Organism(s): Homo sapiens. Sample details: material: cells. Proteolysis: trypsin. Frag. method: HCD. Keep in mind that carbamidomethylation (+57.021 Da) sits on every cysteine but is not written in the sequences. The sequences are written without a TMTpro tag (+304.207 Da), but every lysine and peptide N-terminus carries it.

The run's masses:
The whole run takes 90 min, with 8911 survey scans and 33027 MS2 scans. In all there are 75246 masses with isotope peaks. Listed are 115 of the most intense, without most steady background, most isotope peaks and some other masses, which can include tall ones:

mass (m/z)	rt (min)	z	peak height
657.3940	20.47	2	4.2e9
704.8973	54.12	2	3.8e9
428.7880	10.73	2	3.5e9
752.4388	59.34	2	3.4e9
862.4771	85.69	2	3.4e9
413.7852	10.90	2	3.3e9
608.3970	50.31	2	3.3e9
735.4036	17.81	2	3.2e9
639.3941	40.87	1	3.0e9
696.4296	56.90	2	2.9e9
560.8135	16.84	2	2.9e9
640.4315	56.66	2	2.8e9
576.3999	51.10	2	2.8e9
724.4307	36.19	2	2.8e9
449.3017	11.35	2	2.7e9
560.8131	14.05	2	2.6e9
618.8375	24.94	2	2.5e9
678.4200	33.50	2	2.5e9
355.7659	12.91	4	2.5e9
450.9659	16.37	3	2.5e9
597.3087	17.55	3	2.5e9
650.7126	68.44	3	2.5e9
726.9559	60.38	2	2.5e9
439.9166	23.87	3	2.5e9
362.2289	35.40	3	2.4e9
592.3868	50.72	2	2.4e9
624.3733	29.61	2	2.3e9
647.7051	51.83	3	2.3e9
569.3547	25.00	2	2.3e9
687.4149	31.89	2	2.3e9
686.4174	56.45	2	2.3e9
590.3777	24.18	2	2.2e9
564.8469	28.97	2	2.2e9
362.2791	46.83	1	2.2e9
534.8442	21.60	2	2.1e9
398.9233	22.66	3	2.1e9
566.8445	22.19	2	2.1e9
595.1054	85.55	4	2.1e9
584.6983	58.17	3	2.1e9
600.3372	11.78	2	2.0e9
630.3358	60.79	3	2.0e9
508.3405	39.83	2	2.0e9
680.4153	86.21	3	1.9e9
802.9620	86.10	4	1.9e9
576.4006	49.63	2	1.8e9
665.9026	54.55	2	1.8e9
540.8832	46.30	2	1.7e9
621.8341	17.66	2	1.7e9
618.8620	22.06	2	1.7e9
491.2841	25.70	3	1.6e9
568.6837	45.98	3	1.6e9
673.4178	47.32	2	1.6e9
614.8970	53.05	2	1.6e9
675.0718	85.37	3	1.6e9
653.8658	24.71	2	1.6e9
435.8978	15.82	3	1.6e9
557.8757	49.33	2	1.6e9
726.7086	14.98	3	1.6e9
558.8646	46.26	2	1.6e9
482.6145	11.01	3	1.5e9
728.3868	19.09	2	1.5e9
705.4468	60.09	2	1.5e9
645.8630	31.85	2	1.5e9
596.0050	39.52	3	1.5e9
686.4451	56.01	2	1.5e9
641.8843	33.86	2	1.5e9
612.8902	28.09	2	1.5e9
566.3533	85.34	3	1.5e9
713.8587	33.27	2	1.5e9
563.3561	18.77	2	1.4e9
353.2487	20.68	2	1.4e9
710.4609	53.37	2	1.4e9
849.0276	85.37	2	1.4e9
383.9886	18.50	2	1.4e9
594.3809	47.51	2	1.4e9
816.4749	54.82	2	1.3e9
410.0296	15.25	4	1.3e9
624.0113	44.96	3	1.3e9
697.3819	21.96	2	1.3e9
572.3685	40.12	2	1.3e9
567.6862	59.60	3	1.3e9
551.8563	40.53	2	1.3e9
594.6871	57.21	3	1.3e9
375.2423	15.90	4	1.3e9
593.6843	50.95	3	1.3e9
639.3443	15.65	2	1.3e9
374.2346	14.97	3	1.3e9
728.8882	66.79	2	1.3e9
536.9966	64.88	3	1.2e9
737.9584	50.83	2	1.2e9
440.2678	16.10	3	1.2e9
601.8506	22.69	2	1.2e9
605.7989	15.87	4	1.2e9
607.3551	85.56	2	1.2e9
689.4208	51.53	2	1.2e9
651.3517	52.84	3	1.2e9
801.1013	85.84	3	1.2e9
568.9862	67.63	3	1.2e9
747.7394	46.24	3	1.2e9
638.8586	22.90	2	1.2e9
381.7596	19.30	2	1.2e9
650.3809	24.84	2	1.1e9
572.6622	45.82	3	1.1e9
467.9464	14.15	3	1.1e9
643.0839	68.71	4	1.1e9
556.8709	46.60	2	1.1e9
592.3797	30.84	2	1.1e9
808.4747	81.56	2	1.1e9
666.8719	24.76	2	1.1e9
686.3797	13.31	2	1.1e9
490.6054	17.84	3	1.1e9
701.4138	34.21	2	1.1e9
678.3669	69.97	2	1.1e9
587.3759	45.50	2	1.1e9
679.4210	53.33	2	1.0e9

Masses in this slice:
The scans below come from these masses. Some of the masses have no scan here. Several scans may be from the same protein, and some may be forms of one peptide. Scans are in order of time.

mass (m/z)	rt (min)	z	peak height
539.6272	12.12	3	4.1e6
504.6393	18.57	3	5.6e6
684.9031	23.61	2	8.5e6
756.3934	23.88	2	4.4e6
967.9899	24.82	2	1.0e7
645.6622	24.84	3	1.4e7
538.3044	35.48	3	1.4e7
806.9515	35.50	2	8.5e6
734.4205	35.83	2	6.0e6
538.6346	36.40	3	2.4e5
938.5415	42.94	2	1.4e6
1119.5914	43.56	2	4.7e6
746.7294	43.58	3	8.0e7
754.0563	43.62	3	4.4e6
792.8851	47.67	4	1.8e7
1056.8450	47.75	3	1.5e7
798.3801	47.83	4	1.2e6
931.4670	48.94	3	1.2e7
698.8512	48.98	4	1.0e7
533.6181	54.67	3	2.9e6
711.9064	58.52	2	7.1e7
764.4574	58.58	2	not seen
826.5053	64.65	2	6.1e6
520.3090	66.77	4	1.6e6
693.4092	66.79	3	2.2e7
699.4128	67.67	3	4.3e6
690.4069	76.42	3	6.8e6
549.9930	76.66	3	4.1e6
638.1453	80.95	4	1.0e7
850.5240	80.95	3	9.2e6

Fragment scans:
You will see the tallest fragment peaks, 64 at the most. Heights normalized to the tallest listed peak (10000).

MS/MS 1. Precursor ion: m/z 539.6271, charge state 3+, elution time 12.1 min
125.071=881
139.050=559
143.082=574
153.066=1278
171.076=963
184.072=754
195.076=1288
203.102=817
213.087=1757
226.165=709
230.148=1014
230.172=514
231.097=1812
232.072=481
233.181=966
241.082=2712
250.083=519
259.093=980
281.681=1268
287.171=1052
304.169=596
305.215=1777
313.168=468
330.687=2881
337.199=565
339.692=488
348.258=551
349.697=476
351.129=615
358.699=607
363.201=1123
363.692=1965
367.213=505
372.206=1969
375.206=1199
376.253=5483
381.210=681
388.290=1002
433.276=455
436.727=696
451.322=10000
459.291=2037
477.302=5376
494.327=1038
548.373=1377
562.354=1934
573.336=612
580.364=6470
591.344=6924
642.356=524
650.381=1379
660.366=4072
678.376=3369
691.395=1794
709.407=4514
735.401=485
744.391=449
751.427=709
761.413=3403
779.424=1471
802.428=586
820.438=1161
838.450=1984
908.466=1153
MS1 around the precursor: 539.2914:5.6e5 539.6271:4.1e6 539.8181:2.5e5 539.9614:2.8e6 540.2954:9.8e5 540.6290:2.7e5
Assignment: ATNSTEEEK
Reliability: 99%
Matched peaks: internal TE-CO 203.10, internal TE-H2O 213.09, y1++ 226.17, internal TE 231.10, internal EE-H2O 241.08, internal EE 259.09, y2-H2O++ 281.68, cleaved tag 305.22, a1+ 348.26, b1+ 376.25, y1+ 451.32, b2-H2O+ 459.29, b2+ 477.30, y2-H2O+ 562.35, b3-H2O+ 573.34, y2+ 580.36, b3+ 591.34, a4+ 650.38, b4-H2O+ 660.37, b4+ 678.38, y3-H2O+ 691.40, y3+ 709.41, a5+ 751.43, b5-H2O+ 761.41, b5+ 779.42, y4-H2O+ 820.44, y4+ 838.45, b6+ 908.47

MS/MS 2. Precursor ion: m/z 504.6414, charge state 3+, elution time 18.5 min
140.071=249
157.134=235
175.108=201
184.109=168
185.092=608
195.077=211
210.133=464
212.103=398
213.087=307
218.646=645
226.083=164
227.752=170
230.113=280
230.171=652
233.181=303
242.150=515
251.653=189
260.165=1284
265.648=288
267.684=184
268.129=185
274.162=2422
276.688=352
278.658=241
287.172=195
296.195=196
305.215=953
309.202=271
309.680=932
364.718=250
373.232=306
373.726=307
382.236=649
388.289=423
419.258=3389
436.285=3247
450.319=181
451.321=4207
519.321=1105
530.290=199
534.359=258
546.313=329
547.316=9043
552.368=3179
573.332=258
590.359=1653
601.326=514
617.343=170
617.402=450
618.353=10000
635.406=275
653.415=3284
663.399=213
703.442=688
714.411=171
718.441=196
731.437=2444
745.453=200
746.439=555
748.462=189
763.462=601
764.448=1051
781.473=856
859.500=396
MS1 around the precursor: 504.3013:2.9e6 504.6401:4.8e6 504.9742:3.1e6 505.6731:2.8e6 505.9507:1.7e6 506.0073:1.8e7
Assignment: NQALQTTK
Reliability: 99%
Matched peaks: internal QT-H2O 212.10, internal QT 230.11, internal LQ 242.15, y2-H2O++ 267.68, y2++ 276.69, cleaved tag 305.22, y4-H2O++ 382.24, b1+ 419.26, y1+ 451.32, a2+ 519.32, b2-NH3+ 530.29, y2-H2O+ 534.36, b2+ 547.32, y2+ 552.37, a3+ 590.36, b3-NH3+ 601.33, b3+ 618.35, y3-H2O+ 635.41, y3+ 653.42, a4+ 703.44, b4-NH3+ 714.41, b4+ 731.44, y4-H2O+ 763.46, y4-NH3+ 764.45, y4+ 781.47, b5+ 859.50

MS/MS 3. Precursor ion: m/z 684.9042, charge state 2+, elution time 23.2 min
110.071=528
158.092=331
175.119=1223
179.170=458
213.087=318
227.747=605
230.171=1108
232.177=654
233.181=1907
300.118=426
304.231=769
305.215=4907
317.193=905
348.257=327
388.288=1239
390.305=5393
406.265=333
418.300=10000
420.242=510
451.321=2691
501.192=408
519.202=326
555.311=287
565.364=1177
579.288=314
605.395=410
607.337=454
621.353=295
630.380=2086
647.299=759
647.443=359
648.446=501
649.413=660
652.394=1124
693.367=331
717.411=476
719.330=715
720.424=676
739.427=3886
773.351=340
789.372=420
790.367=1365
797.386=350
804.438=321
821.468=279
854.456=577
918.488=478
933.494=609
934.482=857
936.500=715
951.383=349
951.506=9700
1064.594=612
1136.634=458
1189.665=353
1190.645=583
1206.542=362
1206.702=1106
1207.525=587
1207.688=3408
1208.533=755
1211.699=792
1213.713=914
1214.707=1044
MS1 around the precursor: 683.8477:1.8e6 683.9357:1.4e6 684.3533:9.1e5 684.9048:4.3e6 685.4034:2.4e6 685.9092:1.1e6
Assignment: LPDSSNK
Reliability: 99%
Matched peaks: internal PD 213.09, internal PDS 300.12, cleaved tag 305.22, a1+ 390.31, b1+ 418.30, y1+ 451.32, internal PDSSN 501.19, y2+ 565.36, b3+ 630.38, y3+ 652.39, b4+ 717.41, y4+ 739.43, b5+ 804.44, y5+ 854.46, b6+ 918.49, y6-H2O+ 933.49, y6-NH3+ 934.48, y6+ 951.51

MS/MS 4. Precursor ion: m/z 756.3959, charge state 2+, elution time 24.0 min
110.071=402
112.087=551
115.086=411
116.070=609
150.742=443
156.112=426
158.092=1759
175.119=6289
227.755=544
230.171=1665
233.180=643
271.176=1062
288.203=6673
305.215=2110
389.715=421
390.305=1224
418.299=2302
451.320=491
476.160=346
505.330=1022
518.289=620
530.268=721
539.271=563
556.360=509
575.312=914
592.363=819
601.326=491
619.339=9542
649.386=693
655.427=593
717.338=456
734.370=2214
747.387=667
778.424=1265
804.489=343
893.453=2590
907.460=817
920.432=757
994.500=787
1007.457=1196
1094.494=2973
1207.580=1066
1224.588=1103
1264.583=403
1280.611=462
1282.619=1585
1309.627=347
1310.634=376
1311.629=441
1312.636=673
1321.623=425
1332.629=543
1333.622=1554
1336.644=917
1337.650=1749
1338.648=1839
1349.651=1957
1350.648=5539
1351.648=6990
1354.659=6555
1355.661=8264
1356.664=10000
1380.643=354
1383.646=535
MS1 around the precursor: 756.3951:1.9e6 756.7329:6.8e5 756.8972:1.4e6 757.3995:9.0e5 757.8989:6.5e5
Assignment: LSSGEDTTELR
Reliability: 99%
Matched peaks: R-NH3 immonium 112.09, y1-NH3+ 158.09, y1+ 175.12, y2-NH3+ 271.18, y2+ 288.20, cleaved tag 305.22, a1+ 390.31, b1+ 418.30, b2+ 505.33, y4+ 518.29, b3+ 592.36, y5-H2O+ 601.33, y5+ 619.34, b4+ 649.39, y6-NH3+ 717.34, y6+ 734.37, p-H2O++ 747.39, b5+ 778.42, b6+ 893.45, y8+ 920.43, b7+ 994.50, y9+ 1007.46, y10+ 1094.49, b9+ 1224.59

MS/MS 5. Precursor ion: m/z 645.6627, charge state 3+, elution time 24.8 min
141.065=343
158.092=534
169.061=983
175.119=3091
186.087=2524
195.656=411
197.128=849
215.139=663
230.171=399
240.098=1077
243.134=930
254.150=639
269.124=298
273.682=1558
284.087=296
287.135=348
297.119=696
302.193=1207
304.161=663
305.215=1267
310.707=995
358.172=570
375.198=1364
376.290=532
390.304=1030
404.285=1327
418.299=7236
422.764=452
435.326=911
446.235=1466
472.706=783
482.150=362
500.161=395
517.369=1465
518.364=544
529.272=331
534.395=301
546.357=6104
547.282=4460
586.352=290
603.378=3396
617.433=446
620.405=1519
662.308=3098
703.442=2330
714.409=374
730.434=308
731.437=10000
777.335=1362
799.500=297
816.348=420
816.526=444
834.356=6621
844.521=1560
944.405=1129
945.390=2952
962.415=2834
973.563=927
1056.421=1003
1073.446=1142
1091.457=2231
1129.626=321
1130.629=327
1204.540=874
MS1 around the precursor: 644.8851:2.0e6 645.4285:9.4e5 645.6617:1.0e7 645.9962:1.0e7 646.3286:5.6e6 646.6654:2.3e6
Assignment: LQGQLEQGDDTAAER
Reliability: 99%
Matched peaks: y1-NH3+ 158.09, y1+ 175.12, internal QG 186.09, internal LE-CO 215.14, internal LE 243.13, y2-NH3+ 287.14, y2+ 304.16, cleaved tag 305.22, y3-NH3+ 358.17, y3+ 375.20, a1+ 390.30, b1+ 418.30, y4+ 446.24, y9-H2O++ 472.71, a2+ 518.36, y5-H2O+ 529.27, b2+ 546.36, y5+ 547.28, b3-NH3+ 586.35, b3+ 603.38, y6+ 662.31, a4+ 703.44, b4-NH3+ 714.41, b4+ 731.44, y7+ 777.34, y8-H2O+ 816.35, a5+ 816.53, y8+ 834.36, b5+ 844.52, y9-H2O+ 944.41, y9-NH3+ 945.39, y9+ 962.42, b6+ 973.56, y10-H2O+ 1073.45, y10+ 1091.46, y11+ 1204.54

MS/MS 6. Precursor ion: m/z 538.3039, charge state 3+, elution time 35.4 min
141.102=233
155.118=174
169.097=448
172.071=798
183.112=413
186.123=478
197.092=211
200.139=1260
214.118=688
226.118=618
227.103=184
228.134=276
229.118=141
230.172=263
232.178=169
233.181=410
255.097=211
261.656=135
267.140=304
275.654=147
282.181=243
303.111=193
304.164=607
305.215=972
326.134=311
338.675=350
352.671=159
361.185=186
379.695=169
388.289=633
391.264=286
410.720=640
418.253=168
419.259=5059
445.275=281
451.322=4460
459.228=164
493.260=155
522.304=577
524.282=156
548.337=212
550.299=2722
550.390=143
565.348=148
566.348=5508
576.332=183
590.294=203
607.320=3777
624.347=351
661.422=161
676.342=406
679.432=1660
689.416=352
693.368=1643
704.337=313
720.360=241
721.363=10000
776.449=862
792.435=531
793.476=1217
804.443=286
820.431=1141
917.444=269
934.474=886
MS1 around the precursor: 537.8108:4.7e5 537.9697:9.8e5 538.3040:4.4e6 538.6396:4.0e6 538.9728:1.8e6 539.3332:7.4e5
Assignment: NMGNVNLDK
Reliability: 99%
Matched peaks: internal GN 172.07, internal NV-CO 186.12, internal NL-CO 200.14, internal NV 214.12, internal NL 228.13, internal LD 229.12, internal MGN 303.11, cleaved tag 305.22, a1+ 391.26, b1+ 419.26, y1+ 451.32, a2+ 522.30, y2-H2O+ 548.34, b2+ 550.30, y2+ 566.35, b3-NH3+ 590.29, b3+ 607.32, y3-H2O+ 661.42, y3+ 679.43, a4+ 693.37, b4-NH3+ 704.34, b4+ 721.36, y4-NH3+ 776.45, a5+ 792.44, y4+ 793.48, b5+ 820.43, b6-NH3+ 917.44, b6+ 934.47

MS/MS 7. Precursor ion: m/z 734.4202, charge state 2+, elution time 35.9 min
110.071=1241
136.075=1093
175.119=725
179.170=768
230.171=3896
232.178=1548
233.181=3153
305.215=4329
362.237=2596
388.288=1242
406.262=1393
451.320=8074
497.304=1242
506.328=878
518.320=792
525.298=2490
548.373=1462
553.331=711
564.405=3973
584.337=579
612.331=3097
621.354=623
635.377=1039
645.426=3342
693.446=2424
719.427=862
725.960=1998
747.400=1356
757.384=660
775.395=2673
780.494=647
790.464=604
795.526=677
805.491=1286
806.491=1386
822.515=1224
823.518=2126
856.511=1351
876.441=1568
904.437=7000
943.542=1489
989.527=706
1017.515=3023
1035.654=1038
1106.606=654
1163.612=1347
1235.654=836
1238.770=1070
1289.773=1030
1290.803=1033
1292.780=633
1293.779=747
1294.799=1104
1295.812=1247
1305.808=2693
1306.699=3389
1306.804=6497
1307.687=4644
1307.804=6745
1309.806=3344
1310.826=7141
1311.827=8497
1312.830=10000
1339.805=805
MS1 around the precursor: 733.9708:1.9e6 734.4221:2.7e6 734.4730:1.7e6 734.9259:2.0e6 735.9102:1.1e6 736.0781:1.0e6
Assignment: GYSYELK
Reliability: 99%
Matched peaks: Y immonium 136.08, cleaved tag 305.22, b1+ 362.24, y1+ 451.32, a2+ 497.30, b2+ 525.30, y2+ 564.41, a3+ 584.34, b3+ 612.33, y3+ 693.45, a4+ 747.40, b4-H2O+ 757.38, b4+ 775.40, y4+ 856.51, a5+ 876.44, b5+ 904.44, y5+ 943.54, a6+ 989.53, b6+ 1017.52, y6+ 1106.61

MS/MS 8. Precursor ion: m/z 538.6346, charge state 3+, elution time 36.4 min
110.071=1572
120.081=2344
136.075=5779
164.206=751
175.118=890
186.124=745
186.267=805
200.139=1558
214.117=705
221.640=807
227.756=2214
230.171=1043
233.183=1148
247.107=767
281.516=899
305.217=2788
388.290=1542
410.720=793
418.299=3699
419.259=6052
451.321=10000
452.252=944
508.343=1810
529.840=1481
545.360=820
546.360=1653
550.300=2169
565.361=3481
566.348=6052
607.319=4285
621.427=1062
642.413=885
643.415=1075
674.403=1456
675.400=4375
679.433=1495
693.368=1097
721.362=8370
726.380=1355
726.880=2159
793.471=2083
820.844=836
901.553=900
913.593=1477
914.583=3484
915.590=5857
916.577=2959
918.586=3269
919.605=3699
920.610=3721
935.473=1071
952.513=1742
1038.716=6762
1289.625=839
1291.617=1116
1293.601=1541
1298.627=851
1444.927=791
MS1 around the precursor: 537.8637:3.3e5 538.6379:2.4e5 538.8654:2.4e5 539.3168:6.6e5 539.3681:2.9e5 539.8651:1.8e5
Assignment: NMGNVNLDK isolated at M+1
Reliability: 70%
Lower-ranked matches: NMGNVN(deam)LDK, probability 20%
Matched peaks (best match): cleaved tag 305.22, b1+ 419.26, y1+ 451.32, b2+ 550.30, y2+ 566.35, b3+ 607.32, y3+ 679.43, a4+ 693.37, b4+ 721.36, y4+ 793.47

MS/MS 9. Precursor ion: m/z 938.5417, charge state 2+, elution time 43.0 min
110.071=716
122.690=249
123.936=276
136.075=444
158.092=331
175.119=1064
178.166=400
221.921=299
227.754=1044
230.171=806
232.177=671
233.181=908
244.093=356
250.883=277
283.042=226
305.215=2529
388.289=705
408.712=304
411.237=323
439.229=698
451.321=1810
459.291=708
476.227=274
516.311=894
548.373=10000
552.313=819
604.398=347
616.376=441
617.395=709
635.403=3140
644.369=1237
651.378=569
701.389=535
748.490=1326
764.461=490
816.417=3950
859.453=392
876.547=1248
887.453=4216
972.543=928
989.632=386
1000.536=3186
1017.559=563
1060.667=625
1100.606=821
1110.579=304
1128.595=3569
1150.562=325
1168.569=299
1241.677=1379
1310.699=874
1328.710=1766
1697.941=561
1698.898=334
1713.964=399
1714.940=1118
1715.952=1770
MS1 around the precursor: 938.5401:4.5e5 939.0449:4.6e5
Assignment: PGGQGDAIQLSPK
Reliability: 99%
Matched peaks: internal GDA 244.09, cleaved tag 305.22, y1+ 451.32, b2+ 459.29, b3+ 516.31, y2+ 548.37, a4+ 616.38, y3-H2O+ 617.40, y3+ 635.40, b4+ 644.37, b5+ 701.39, y4+ 748.49, b6+ 816.42, a7+ 859.45, y5+ 876.55, b7+ 887.45, a8+ 972.54, y6+ 989.63, b8+ 1000.54, y7+ 1060.67, a9+ 1100.61, b9-H2O+ 1110.58, b9+ 1128.60, b10+ 1241.68, b11-H2O+ 1310.70, b11+ 1328.71

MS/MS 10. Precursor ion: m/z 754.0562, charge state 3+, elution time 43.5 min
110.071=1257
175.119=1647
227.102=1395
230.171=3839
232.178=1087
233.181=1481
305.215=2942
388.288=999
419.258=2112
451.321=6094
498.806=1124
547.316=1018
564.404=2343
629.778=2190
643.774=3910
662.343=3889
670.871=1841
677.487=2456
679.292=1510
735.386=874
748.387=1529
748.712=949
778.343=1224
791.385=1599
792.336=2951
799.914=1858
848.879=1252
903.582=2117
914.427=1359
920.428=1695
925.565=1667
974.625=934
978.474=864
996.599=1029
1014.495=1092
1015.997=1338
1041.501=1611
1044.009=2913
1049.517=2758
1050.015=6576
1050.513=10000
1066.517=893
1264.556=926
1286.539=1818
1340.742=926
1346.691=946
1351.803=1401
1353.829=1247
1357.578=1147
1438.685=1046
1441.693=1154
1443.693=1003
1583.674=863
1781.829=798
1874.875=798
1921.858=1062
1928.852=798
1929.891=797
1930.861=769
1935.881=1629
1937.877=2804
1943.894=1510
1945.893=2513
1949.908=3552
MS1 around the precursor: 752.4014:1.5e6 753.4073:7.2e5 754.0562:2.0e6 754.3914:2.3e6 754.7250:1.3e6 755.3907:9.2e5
Assignment: NQDEESQEAPELLK with a sodium ion in place of a proton (+21.982 Da) (unlocalised)
Reliability: 90%
Matched peaks: cleaved tag 305.22, b1+ 419.26, y1+ 451.32, b2+ 547.32, y2+ 564.40, b3+ 662.34, y9++ 670.87, y3+ 677.49, y10++ 735.39, p-NH3+++ 748.39, b4+ 791.39, y11++ 799.91, y5+ 903.58, b5+ 920.43, y6+ 974.63, b8+ 1286.54, y9+ 1340.74, b9+ 1357.58, b11+ 1583.67

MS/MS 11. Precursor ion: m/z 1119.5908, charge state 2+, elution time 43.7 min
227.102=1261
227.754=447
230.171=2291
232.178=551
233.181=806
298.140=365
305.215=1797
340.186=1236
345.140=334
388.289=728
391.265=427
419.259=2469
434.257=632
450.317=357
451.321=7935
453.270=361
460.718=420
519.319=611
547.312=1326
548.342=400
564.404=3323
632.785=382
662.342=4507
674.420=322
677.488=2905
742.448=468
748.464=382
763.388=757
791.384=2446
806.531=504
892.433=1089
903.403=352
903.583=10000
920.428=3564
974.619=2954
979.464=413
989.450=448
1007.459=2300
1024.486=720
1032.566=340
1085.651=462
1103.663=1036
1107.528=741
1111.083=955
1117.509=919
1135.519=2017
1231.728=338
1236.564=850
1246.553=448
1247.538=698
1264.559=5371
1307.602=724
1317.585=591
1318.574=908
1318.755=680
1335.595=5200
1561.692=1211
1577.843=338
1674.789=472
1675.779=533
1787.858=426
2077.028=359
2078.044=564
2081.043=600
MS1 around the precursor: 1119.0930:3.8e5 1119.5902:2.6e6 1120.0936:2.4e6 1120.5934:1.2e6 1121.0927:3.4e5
Against scan 10, this peptide measures about 21.98 Da lighter. Shared peaks include scan 10's b3+, b4+, b5+, y1+, y2+, y3+, y5+ and y6+. Moved by the same mass: scan 10's b8+ to 1264.56, b9+ to 1335.60, b11+ to 1561.69, y9+ to 1318.76.
Assignment: NQDEESQEAPELLK
Reliability: 99%
Matched peaks: internal PE 227.10, internal EAP 298.14, cleaved tag 305.22, internal PEL 340.19, internal ESQ 345.14, a1+ 391.27, b1+ 419.26, y1+ 451.32, internal PELL 453.27, a2+ 519.32, b2+ 547.31, y2+ 564.40, b3+ 662.34, y3+ 677.49, a4+ 763.39, b4+ 791.38, y4+ 806.53, a5+ 892.43, b5-NH3+ 903.40, y5+ 903.58, b5+ 920.43, y6+ 974.62, a6+ 979.46, b6-H2O+ 989.45, b6+ 1007.46, y7-H2O+ 1085.65, y7+ 1103.66, a7+ 1107.53, p-NH3++ 1111.08, b7-H2O+ 1117.51, b7+ 1135.52, y8+ 1231.73, a8+ 1236.56, b8-H2O+ 1246.55, b8-NH3+ 1247.54, b8+ 1264.56, a9+ 1307.60, b9-H2O+ 1317.59, b9-NH3+ 1318.57, y9+ 1318.76, b9+ 1335.60, b11+ 1561.69, b12+ 1674.79, b12+ isotope 1675.78, b13+ 1787.86

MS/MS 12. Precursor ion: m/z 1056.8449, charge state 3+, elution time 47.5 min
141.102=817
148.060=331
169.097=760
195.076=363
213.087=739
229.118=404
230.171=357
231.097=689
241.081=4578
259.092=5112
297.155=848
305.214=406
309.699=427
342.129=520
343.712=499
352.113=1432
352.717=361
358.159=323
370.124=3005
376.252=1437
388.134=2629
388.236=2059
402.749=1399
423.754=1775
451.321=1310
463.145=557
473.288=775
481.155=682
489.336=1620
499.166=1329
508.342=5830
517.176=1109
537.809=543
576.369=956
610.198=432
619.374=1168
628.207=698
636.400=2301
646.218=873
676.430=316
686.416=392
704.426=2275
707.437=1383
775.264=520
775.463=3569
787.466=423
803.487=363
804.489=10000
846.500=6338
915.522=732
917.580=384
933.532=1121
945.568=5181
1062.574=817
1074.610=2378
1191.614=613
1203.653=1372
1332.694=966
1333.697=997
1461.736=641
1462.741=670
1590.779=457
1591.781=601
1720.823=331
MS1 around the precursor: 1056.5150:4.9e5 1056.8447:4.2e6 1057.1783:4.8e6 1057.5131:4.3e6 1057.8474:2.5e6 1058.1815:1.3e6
Assignment: ALSQAAVEEEEEEEEEEEPAQGK
Reliability: 99%
Matched peaks: internal PA-CO 141.10, internal PA 169.10, internal VE 229.12, internal EE-CO 231.10, internal EE-H2O 241.08, internal EE 259.09, internal PAQ 297.16, cleaved tag 305.21, internal VEE 358.16, internal EEE-H2O 370.12, b1+ 376.25, internal EEE 388.13, y5++ 402.75, y1+ 451.32, b2+ 489.34, y2+ 508.34, internal EEEE 517.18, b3+ 576.37, y3-NH3+ 619.37, y3+ 636.40, a4+ 676.43, b4-H2O+ 686.42, b4+ 704.43, y4+ 707.44, b5+ 775.46, y5-NH3+ 787.47, y5+ 804.49, b6+ 846.50, y6-H2O+ 915.52, a7+ 917.58, y6+ 933.53, b7+ 945.57, y7+ 1062.57, b8+ 1074.61, y8+ 1191.61, b9+ 1203.65, b10+ 1332.69, b10+ isotope 1333.70, b11+ 1461.74, b11+ isotope 1462.74, b12+ 1590.78, b12+ isotope 1591.78

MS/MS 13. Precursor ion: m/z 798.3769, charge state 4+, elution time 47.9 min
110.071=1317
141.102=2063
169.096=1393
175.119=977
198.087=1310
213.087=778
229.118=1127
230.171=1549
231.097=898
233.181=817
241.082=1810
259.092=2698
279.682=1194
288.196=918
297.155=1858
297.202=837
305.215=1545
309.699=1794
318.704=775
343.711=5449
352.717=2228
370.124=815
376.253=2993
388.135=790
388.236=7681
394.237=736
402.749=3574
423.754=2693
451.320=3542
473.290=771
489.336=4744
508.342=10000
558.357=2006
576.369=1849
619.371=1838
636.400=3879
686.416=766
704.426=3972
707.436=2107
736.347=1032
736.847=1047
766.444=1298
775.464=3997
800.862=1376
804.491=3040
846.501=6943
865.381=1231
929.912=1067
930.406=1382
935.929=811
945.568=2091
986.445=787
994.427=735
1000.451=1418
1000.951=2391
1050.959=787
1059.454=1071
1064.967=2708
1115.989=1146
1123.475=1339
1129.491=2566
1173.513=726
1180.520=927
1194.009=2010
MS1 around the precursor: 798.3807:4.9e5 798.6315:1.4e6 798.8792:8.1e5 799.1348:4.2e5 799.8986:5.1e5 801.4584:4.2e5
Compared with scan 12, this peptide measures about 21.97 Da heavier. The peaks in common include scan 12's b6+, b7+, y1+, y2+, y3+, y4+, y5+ and y5++.
Assignment: ALSQAAVEEEEEEEEEEEPAQGK and a sodium ion in place of a proton (+21.982 Da), position not fixed by the fragments
Reliability: 90%
Matched peaks: internal PA-CO 141.10, internal PA 169.10, internal VE 229.12, internal EE-CO 231.10, internal EE-H2O 241.08, internal EE 259.09, internal PAQ 297.16, cleaved tag 305.22, y3++ 318.70, internal EEE-H2O 370.12, b1+ 376.25, internal EEE 388.14, y5-NH3++ 394.24, y5++ 402.75, y1+ 451.32, b2+ 489.34, y2+ 508.34, b3-H2O+ 558.36, b3+ 576.37, y3-NH3+ 619.37, y3+ 636.40, b4-H2O+ 686.42, b4+ 704.43, y4+ 707.44, y10++ 736.35, y10++ isotope 736.85, b5+ 775.46, y11++ 800.86, y5+ 804.49, b6+ 846.50, y12++ 865.38, y13++ 929.91, y13++ isotope 930.41, b7+ 945.57, y14++ 994.43, y16++ 1123.48

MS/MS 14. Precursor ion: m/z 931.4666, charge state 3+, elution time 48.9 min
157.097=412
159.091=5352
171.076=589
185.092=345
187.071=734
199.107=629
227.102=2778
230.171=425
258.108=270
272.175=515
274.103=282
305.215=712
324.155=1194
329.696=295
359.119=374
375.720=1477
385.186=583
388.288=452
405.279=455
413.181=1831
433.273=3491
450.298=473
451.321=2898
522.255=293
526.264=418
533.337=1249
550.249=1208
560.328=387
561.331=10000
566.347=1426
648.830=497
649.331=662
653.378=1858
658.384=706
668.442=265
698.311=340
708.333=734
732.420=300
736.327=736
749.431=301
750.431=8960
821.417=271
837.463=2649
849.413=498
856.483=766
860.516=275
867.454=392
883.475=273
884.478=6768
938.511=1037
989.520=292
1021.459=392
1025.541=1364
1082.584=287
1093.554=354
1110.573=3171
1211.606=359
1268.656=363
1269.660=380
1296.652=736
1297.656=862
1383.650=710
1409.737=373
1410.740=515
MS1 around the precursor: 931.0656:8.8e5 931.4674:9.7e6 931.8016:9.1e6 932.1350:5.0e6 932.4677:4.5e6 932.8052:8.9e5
Assignment: QQPPEPEWIGDGESTSPSDK
Reliability: 99%
Matched peaks: internal SP-CO 157.10, W immonium 159.09, internal SP 185.09, internal GE 187.07, internal PE-CO 199.11, internal PE 227.10, internal GES 274.10, cleaved tag 305.22, internal PPE 324.16, internal GDGE 359.12, y4++ 375.72, a1+ 405.28, internal PEW 413.18, b1+ 433.27, y1+ 451.32, internal PEWI 526.26, a2+ 533.34, internal PPEPE 550.25, b2+ 561.33, y2+ 566.35, y3+ 653.38, b3+ 658.38, internal PEWIGD 698.31, y4-H2O+ 732.42, internal PPEPEW 736.33, y4+ 750.43, y5+ 837.46, a5+ 856.48, b5-NH3+ 867.45, b5+ 884.48, y6+ 938.51, y7+ 1025.54, a7+ 1082.58, b7-NH3+ 1093.55, b7+ 1110.57, y9+ 1211.61, a8+ 1268.66, a8+ isotope 1269.66, b8+ 1296.65, b8+ isotope 1297.66, y11+ 1383.65, b9+ 1409.74, b9+ isotope 1410.74

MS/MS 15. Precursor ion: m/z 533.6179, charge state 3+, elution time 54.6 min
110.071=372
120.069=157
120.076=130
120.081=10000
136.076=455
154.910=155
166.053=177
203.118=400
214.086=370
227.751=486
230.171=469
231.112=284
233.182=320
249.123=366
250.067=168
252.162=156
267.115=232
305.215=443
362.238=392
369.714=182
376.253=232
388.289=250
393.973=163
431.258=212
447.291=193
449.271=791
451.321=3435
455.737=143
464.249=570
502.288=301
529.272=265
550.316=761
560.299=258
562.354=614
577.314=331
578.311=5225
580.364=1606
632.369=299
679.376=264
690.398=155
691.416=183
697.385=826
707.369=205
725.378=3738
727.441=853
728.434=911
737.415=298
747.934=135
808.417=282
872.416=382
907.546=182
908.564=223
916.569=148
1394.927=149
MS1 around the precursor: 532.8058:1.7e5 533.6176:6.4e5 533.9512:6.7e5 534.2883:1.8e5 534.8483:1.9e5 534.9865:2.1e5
Assignment: GSEFM(ox)FEK
Reliability: 99%
Matched peaks: F immonium 120.08, cleaved tag 305.22, b1+ 362.24, b2-H2O+ 431.26, b2+ 449.27, y1+ 451.32, a3+ 550.32, b3-H2O+ 560.30, y2-H2O+ 562.35, b3+ 578.31, y2+ 580.36, a4+ 697.39, b4-H2O+ 707.37, b4+ 725.38, y3+ 727.44, b5-CH4SO+ 808.42, b5+ 872.42

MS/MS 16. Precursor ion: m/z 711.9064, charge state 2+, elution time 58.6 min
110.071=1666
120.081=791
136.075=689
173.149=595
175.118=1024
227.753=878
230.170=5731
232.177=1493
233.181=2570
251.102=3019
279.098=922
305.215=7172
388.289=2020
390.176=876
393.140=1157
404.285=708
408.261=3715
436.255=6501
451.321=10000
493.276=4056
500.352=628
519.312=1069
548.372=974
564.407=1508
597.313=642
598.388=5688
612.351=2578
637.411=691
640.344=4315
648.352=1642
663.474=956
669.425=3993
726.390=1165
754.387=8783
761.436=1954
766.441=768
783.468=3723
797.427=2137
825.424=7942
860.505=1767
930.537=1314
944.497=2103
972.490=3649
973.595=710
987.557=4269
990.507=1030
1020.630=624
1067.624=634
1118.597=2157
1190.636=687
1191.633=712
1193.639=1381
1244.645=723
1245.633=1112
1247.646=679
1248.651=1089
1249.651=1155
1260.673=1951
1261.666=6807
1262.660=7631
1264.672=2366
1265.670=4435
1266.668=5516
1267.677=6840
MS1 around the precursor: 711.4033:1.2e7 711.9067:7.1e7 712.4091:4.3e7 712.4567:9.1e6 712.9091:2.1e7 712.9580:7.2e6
Assignment: MGFNAFK
Reliability: 99%
Matched peaks: F immonium 120.08, cleaved tag 305.22, internal GFNA 390.18, a1+ 408.26, b1+ 436.26, y1+ 451.32, b2+ 493.28, y2+ 598.39, a3+ 612.35, b3+ 640.34, y3+ 669.43, a4+ 726.39, b4+ 754.39, y4-NH3+ 766.44, y4+ 783.47, a5+ 797.43, b5+ 825.42, y5+ 930.54, a6+ 944.50, b6+ 972.49, y6+ 987.56

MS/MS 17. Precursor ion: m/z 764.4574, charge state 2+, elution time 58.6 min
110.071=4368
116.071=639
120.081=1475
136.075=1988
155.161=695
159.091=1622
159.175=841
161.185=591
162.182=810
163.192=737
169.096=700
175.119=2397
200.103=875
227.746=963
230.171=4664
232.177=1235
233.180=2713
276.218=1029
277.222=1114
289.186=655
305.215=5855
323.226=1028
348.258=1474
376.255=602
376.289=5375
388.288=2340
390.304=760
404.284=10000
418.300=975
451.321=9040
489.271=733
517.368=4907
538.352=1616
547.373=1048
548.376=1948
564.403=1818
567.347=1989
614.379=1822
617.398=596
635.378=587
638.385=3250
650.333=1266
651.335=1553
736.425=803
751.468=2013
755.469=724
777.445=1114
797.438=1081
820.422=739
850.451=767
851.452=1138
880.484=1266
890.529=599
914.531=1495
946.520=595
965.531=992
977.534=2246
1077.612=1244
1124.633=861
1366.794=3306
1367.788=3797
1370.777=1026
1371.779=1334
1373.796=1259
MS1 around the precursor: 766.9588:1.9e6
Assignment: VYALYYK
Reliability: 99%
Matched peaks: Y immonium 136.08, cleaved tag 305.22, a1+ 376.29, b1+ 404.28, y1+ 451.32, b2+ 567.35, y2+ 614.38, b3+ 638.39, b4+ 751.47, y3+ 777.45, y4+ 890.53, b5+ 914.53, y6+ 1124.63

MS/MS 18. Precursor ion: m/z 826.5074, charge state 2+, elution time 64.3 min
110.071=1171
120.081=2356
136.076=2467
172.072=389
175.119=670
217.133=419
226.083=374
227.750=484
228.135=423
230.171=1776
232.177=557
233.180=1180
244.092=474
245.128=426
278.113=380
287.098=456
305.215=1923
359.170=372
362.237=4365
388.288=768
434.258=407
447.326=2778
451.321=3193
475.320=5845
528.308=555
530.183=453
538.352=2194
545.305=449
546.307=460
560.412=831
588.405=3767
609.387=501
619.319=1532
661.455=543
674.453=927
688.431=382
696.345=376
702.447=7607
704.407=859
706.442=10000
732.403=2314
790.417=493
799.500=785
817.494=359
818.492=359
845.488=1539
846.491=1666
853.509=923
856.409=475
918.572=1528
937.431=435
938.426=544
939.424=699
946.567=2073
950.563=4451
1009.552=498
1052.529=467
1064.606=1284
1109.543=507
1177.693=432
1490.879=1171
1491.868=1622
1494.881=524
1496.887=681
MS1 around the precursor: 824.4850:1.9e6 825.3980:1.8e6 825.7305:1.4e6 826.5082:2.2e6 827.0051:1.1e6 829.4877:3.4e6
Assignment: GIINPFPASK
Reliability: 99%
Matched peaks: F immonium 120.08, internal PF-CO 217.13, internal IN 228.14, internal PF 245.13, cleaved tag 305.22, internal NPF 359.17, b1+ 362.24, a2+ 447.33, y1+ 451.32, b2+ 475.32, y2+ 538.35, a3+ 560.41, b3+ 588.41, y3+ 609.39, a4+ 674.45, y4-H2O+ 688.43, b4+ 702.45, y4+ 706.44, b5+ 799.50, p-H2O++ 817.49, y5+ 853.51, a6+ 918.57, b6+ 946.57, y6+ 950.56, y7+ 1064.61, y8+ 1177.69

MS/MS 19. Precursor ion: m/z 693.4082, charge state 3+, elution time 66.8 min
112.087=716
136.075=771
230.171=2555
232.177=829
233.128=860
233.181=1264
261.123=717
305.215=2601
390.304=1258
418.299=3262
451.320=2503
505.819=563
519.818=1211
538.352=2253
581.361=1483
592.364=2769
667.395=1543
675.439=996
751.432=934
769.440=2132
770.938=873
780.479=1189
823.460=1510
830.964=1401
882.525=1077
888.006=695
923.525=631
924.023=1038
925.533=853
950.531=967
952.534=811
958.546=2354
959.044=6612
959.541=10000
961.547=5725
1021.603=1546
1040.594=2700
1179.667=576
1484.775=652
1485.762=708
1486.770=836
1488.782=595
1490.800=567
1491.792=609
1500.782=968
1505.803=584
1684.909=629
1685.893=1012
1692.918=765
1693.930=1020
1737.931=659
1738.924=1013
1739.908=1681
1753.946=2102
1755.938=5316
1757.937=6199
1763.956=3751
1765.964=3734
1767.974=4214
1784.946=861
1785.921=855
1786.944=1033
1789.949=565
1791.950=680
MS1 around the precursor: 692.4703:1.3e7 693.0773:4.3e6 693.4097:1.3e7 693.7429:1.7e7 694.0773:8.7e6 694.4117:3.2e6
Assignment: LYSTIRPYLESK
Reliability: 99%
Matched peaks: R-NH3 immonium 112.09, Y immonium 136.08, cleaved tag 305.22, a1+ 390.30, b1+ 418.30, y1+ 451.32, b6++ 519.82, y2+ 538.35, b2+ 581.36, y3+ 667.40, b4-H2O+ 751.43, b4+ 769.44, b10++ 770.94, y4+ 780.48, y11++ 830.96, b5+ 882.53, y5-H2O+ 925.53, b6-NH3+ 1021.60, y6+ 1040.59, y7-NH3+ 1179.67

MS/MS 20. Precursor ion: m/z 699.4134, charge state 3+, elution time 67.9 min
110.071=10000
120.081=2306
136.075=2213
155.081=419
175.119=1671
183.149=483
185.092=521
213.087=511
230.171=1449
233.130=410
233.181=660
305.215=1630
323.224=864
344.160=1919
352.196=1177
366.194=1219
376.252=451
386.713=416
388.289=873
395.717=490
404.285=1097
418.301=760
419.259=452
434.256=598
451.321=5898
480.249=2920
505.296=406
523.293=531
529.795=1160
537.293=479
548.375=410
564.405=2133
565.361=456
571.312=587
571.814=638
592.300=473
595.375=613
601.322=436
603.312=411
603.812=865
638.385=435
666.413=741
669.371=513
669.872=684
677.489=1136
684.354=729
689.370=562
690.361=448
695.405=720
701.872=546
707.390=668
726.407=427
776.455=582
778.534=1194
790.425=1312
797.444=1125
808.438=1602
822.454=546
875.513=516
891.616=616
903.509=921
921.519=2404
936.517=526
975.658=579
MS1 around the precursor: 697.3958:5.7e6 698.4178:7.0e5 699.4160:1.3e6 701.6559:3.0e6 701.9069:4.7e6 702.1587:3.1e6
Assignment: EATTTLHM(ox)LTLLK
Reliability: 99%
Matched peaks: H immonium 110.07, cleaved tag 305.22, internal TLH 352.20, b1+ 434.26, y1+ 451.32, b2+ 505.30, b7++ 529.80, y2+ 564.41, b8++ 603.31, y3+ 677.49, b4+ 707.39, y4+ 778.53, b5-H2O+ 790.43, b5+ 808.44, y5+ 891.62, b6-H2O+ 903.51, b6+ 921.52

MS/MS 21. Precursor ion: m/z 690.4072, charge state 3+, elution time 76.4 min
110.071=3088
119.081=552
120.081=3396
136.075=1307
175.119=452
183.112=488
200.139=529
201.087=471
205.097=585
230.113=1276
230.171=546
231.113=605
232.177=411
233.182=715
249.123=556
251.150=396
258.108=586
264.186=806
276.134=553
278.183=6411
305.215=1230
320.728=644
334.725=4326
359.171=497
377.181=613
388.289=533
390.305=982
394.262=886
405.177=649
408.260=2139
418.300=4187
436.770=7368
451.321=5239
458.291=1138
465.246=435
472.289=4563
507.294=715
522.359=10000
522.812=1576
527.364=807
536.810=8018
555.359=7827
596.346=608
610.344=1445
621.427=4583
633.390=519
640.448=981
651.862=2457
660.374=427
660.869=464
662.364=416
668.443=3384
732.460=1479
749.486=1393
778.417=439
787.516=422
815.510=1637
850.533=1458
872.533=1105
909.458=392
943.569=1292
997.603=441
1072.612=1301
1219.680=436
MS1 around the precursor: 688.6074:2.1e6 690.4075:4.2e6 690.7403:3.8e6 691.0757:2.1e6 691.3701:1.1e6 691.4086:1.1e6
Assignment: IHLFGAEFTQVAK
Reliability: 99%
Matched peaks: H immonium 110.07, F immonium 120.08, internal AE 201.09, internal FG 205.10, internal TQ 230.11, internal FT-H2O 231.11, internal FT 249.12, internal HL 251.15, internal GAE 258.11, internal FGA 276.13, b2++ 278.18, cleaved tag 305.22, b3++ 334.73, internal FTQ-H2O 359.17, internal FTQ 377.18, a1+ 390.31, internal FGAE 405.18, b4++ 408.26, b1+ 418.30, b5++ 436.77, y1+ 451.32, b6++ 472.29, y2+ 522.36, a2+ 527.36, b7++ 536.81, b2+ 555.36, b8++ 610.34, y3+ 621.43, a3+ 640.45, b9-H2O++ 651.86, b9++ 660.87, b3+ 668.44, y4-NH3+ 732.46, y4+ 749.49, a4+ 787.52, b4+ 815.51, y5+ 850.53, b5+ 872.53, b6+ 943.57, y6+ 997.60, b7+ 1072.61, b8+ 1219.68

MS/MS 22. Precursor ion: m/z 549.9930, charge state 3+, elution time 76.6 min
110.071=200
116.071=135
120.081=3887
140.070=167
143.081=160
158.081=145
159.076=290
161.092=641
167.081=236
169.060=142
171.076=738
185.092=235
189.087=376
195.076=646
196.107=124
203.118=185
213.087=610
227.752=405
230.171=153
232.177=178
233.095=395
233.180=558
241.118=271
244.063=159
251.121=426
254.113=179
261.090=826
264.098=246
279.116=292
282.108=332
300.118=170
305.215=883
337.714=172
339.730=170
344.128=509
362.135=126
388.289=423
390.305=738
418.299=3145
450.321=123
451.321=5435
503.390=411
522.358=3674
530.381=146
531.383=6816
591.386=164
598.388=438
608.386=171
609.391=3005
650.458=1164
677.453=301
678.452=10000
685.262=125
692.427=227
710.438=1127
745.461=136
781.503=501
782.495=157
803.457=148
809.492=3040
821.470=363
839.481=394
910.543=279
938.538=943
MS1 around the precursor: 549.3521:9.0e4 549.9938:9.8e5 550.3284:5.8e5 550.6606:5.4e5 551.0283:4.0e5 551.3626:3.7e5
Assignment: LLFMETSAK
Reliability: 50%
Lower-ranked matches: LIFMETSAK, probability 50%
Matched peaks (best match): F immonium 120.08, internal SA 159.08, internal TS-CO 161.09, internal TS-H2O 171.08, internal TS 189.09, internal ME-CO 233.10, internal FM-CO 251.12, internal ME 261.09, internal FM 279.12, cleaved tag 305.22, a1+ 390.31, b1+ 418.30, y1+ 451.32, a2+ 503.39, y2+ 522.36, b2+ 531.38, y3+ 609.39, a3+ 650.46, b3+ 678.45, y4-H2O+ 692.43, y4+ 710.44, a4+ 781.50, b4+ 809.49, y5-H2O+ 821.47, y5+ 839.48, a5+ 910.54, b5+ 938.54

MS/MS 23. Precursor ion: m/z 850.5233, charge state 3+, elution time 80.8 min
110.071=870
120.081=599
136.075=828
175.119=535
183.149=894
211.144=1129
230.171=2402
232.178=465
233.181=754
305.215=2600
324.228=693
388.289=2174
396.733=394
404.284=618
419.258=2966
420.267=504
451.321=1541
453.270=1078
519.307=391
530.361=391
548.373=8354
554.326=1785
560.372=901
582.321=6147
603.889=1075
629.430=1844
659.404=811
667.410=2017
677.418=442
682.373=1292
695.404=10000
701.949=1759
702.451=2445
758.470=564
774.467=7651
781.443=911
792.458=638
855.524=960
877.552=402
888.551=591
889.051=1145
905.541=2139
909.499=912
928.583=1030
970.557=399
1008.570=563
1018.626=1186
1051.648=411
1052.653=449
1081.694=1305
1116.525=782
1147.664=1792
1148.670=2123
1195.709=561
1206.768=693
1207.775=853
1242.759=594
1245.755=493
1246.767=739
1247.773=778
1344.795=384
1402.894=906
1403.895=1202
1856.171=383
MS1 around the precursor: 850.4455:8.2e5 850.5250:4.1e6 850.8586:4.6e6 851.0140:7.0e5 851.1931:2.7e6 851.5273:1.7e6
Assignment: NYLPLLEPVKPEPK
Reliability: 99%
Matched peaks: Y immonium 136.08, internal LP-CO 183.15, internal LP 211.14, cleaved tag 305.22, internal LPL 324.23, b1+ 419.26, y1+ 451.32, internal PLLE 453.27, y2-H2O+ 530.36, y2+ 548.37, a2+ 554.33, b2+ 582.32, y5++ 603.89, internal PVK 629.43, y3-H2O+ 659.40, a3+ 667.41, y3+ 677.42, b3+ 695.40, y7++ 701.95, y7++ isotope 702.45, internal EPVK 758.47, y4+ 774.47, b4+ 792.46, internal PVKPE 855.52, a5+ 877.55, b10++ 888.55, b10++ isotope 889.05, b5+ 905.54, b6+ 1018.63, b7+ 1147.66, b7+ isotope 1148.67, y5+ 1206.77, y5+ isotope 1207.78, y7+ 1402.89, y7+ isotope 1403.90

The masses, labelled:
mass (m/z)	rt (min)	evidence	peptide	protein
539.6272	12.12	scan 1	ATNSTEEEK	ARHGAP29
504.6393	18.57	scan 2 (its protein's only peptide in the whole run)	NQALQTTK	C2CD5 (rests on one peptide)
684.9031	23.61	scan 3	LPDSSNK	ARHGAP29
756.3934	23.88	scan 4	LSSGEDTTELR	RBM27
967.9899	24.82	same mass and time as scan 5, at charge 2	LQGQLEQGDDTAAER	ABCF1
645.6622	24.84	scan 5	LQGQLEQGDDTAAER	ABCF1
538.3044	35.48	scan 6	NMGNVNLDK	ARHGAP29
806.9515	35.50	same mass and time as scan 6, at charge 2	NMGNVNLDK	ARHGAP29
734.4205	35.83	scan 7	GYSYELK	VAV2
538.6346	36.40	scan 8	NMGNVNLDK isolated at M+1 (uncertain)	ARHGAP29
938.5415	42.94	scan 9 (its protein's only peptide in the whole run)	PGGQGDAIQLSPK	ARHGEF16 (rests on one peptide)
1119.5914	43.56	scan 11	NQDEESQEAPELLK	ABCF1
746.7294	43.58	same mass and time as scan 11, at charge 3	NQDEESQEAPELLK	ABCF1
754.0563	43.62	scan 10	NQDEESQEAPELLK + a sodium ion in place of a proton (+21.982 Da) (site open)	ABCF1
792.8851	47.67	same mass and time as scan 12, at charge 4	ALSQAAVEEEEEEEEEEEPAQGK	RRP12
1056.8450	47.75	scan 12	ALSQAAVEEEEEEEEEEEPAQGK	RRP12
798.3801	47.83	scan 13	ALSQAAVEEEEEEEEEEEPAQGK with a sodium ion in place of a proton (+21.982 Da) (unlocalised)	RRP12
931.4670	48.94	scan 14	QQPPEPEWIGDGESTSPSDK	ABCF1
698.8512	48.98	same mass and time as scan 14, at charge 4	QQPPEPEWIGDGESTSPSDK	ABCF1
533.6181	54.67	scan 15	GSEFM(ox)FEK	RRP12
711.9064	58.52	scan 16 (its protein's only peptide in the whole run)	MGFNAFK	GCA (rests on one peptide)
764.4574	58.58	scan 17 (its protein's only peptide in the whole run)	VYALYYK	FBXW2 (rests on one peptide)
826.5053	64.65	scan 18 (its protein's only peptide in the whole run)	GIINPFPASK	KIF21A (rests on one peptide)
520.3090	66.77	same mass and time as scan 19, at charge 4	LYSTIRPYLESK	RRP12
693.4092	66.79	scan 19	LYSTIRPYLESK	RRP12
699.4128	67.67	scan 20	EATTTLHM(ox)LTLLK	RRP12
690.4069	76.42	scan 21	IHLFGAEFTQVAK	ARHGAP29
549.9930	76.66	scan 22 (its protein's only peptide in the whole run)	LLFMETSAK (I or L uncertain)	RAB2A (or a close relative) (rests on one peptide)
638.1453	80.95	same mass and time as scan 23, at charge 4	NYLPLLEPVKPEPK	RBM27
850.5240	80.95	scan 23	NYLPLLEPVKPEPK	RBM27

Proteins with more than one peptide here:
- Scans 1, 3, 6, 8 and 21: 4 peptides of Rho GTPase-activating protein 29 (ARHGAP29, Q52LW3). These scans cover residues 469-477, 506-512, 666-678 and 1038-1046 of its 1261 residues.
- Scans 4 and 23: 2 peptides of RNA-binding protein 27 (RBM27, Q9P2N5). These scans cover residues 76-89 and 913-923 of its 1060 residues.
- Scans 5, 10, 11 and 14: 3 peptides of ATP-binding cassette sub-family F member 1 (ABCF1, Q8NE71). These scans cover residues 7-26, 397-411 and 590-603 of its 845 residues.
- Scans 12, 13, 15, 19 and 20: 4 peptides of RRP12-like protein (RRP12, Q5JTH9). These scans cover residues 266-273, 300-312, 772-783 and 1047-1069 of its 1297 residues.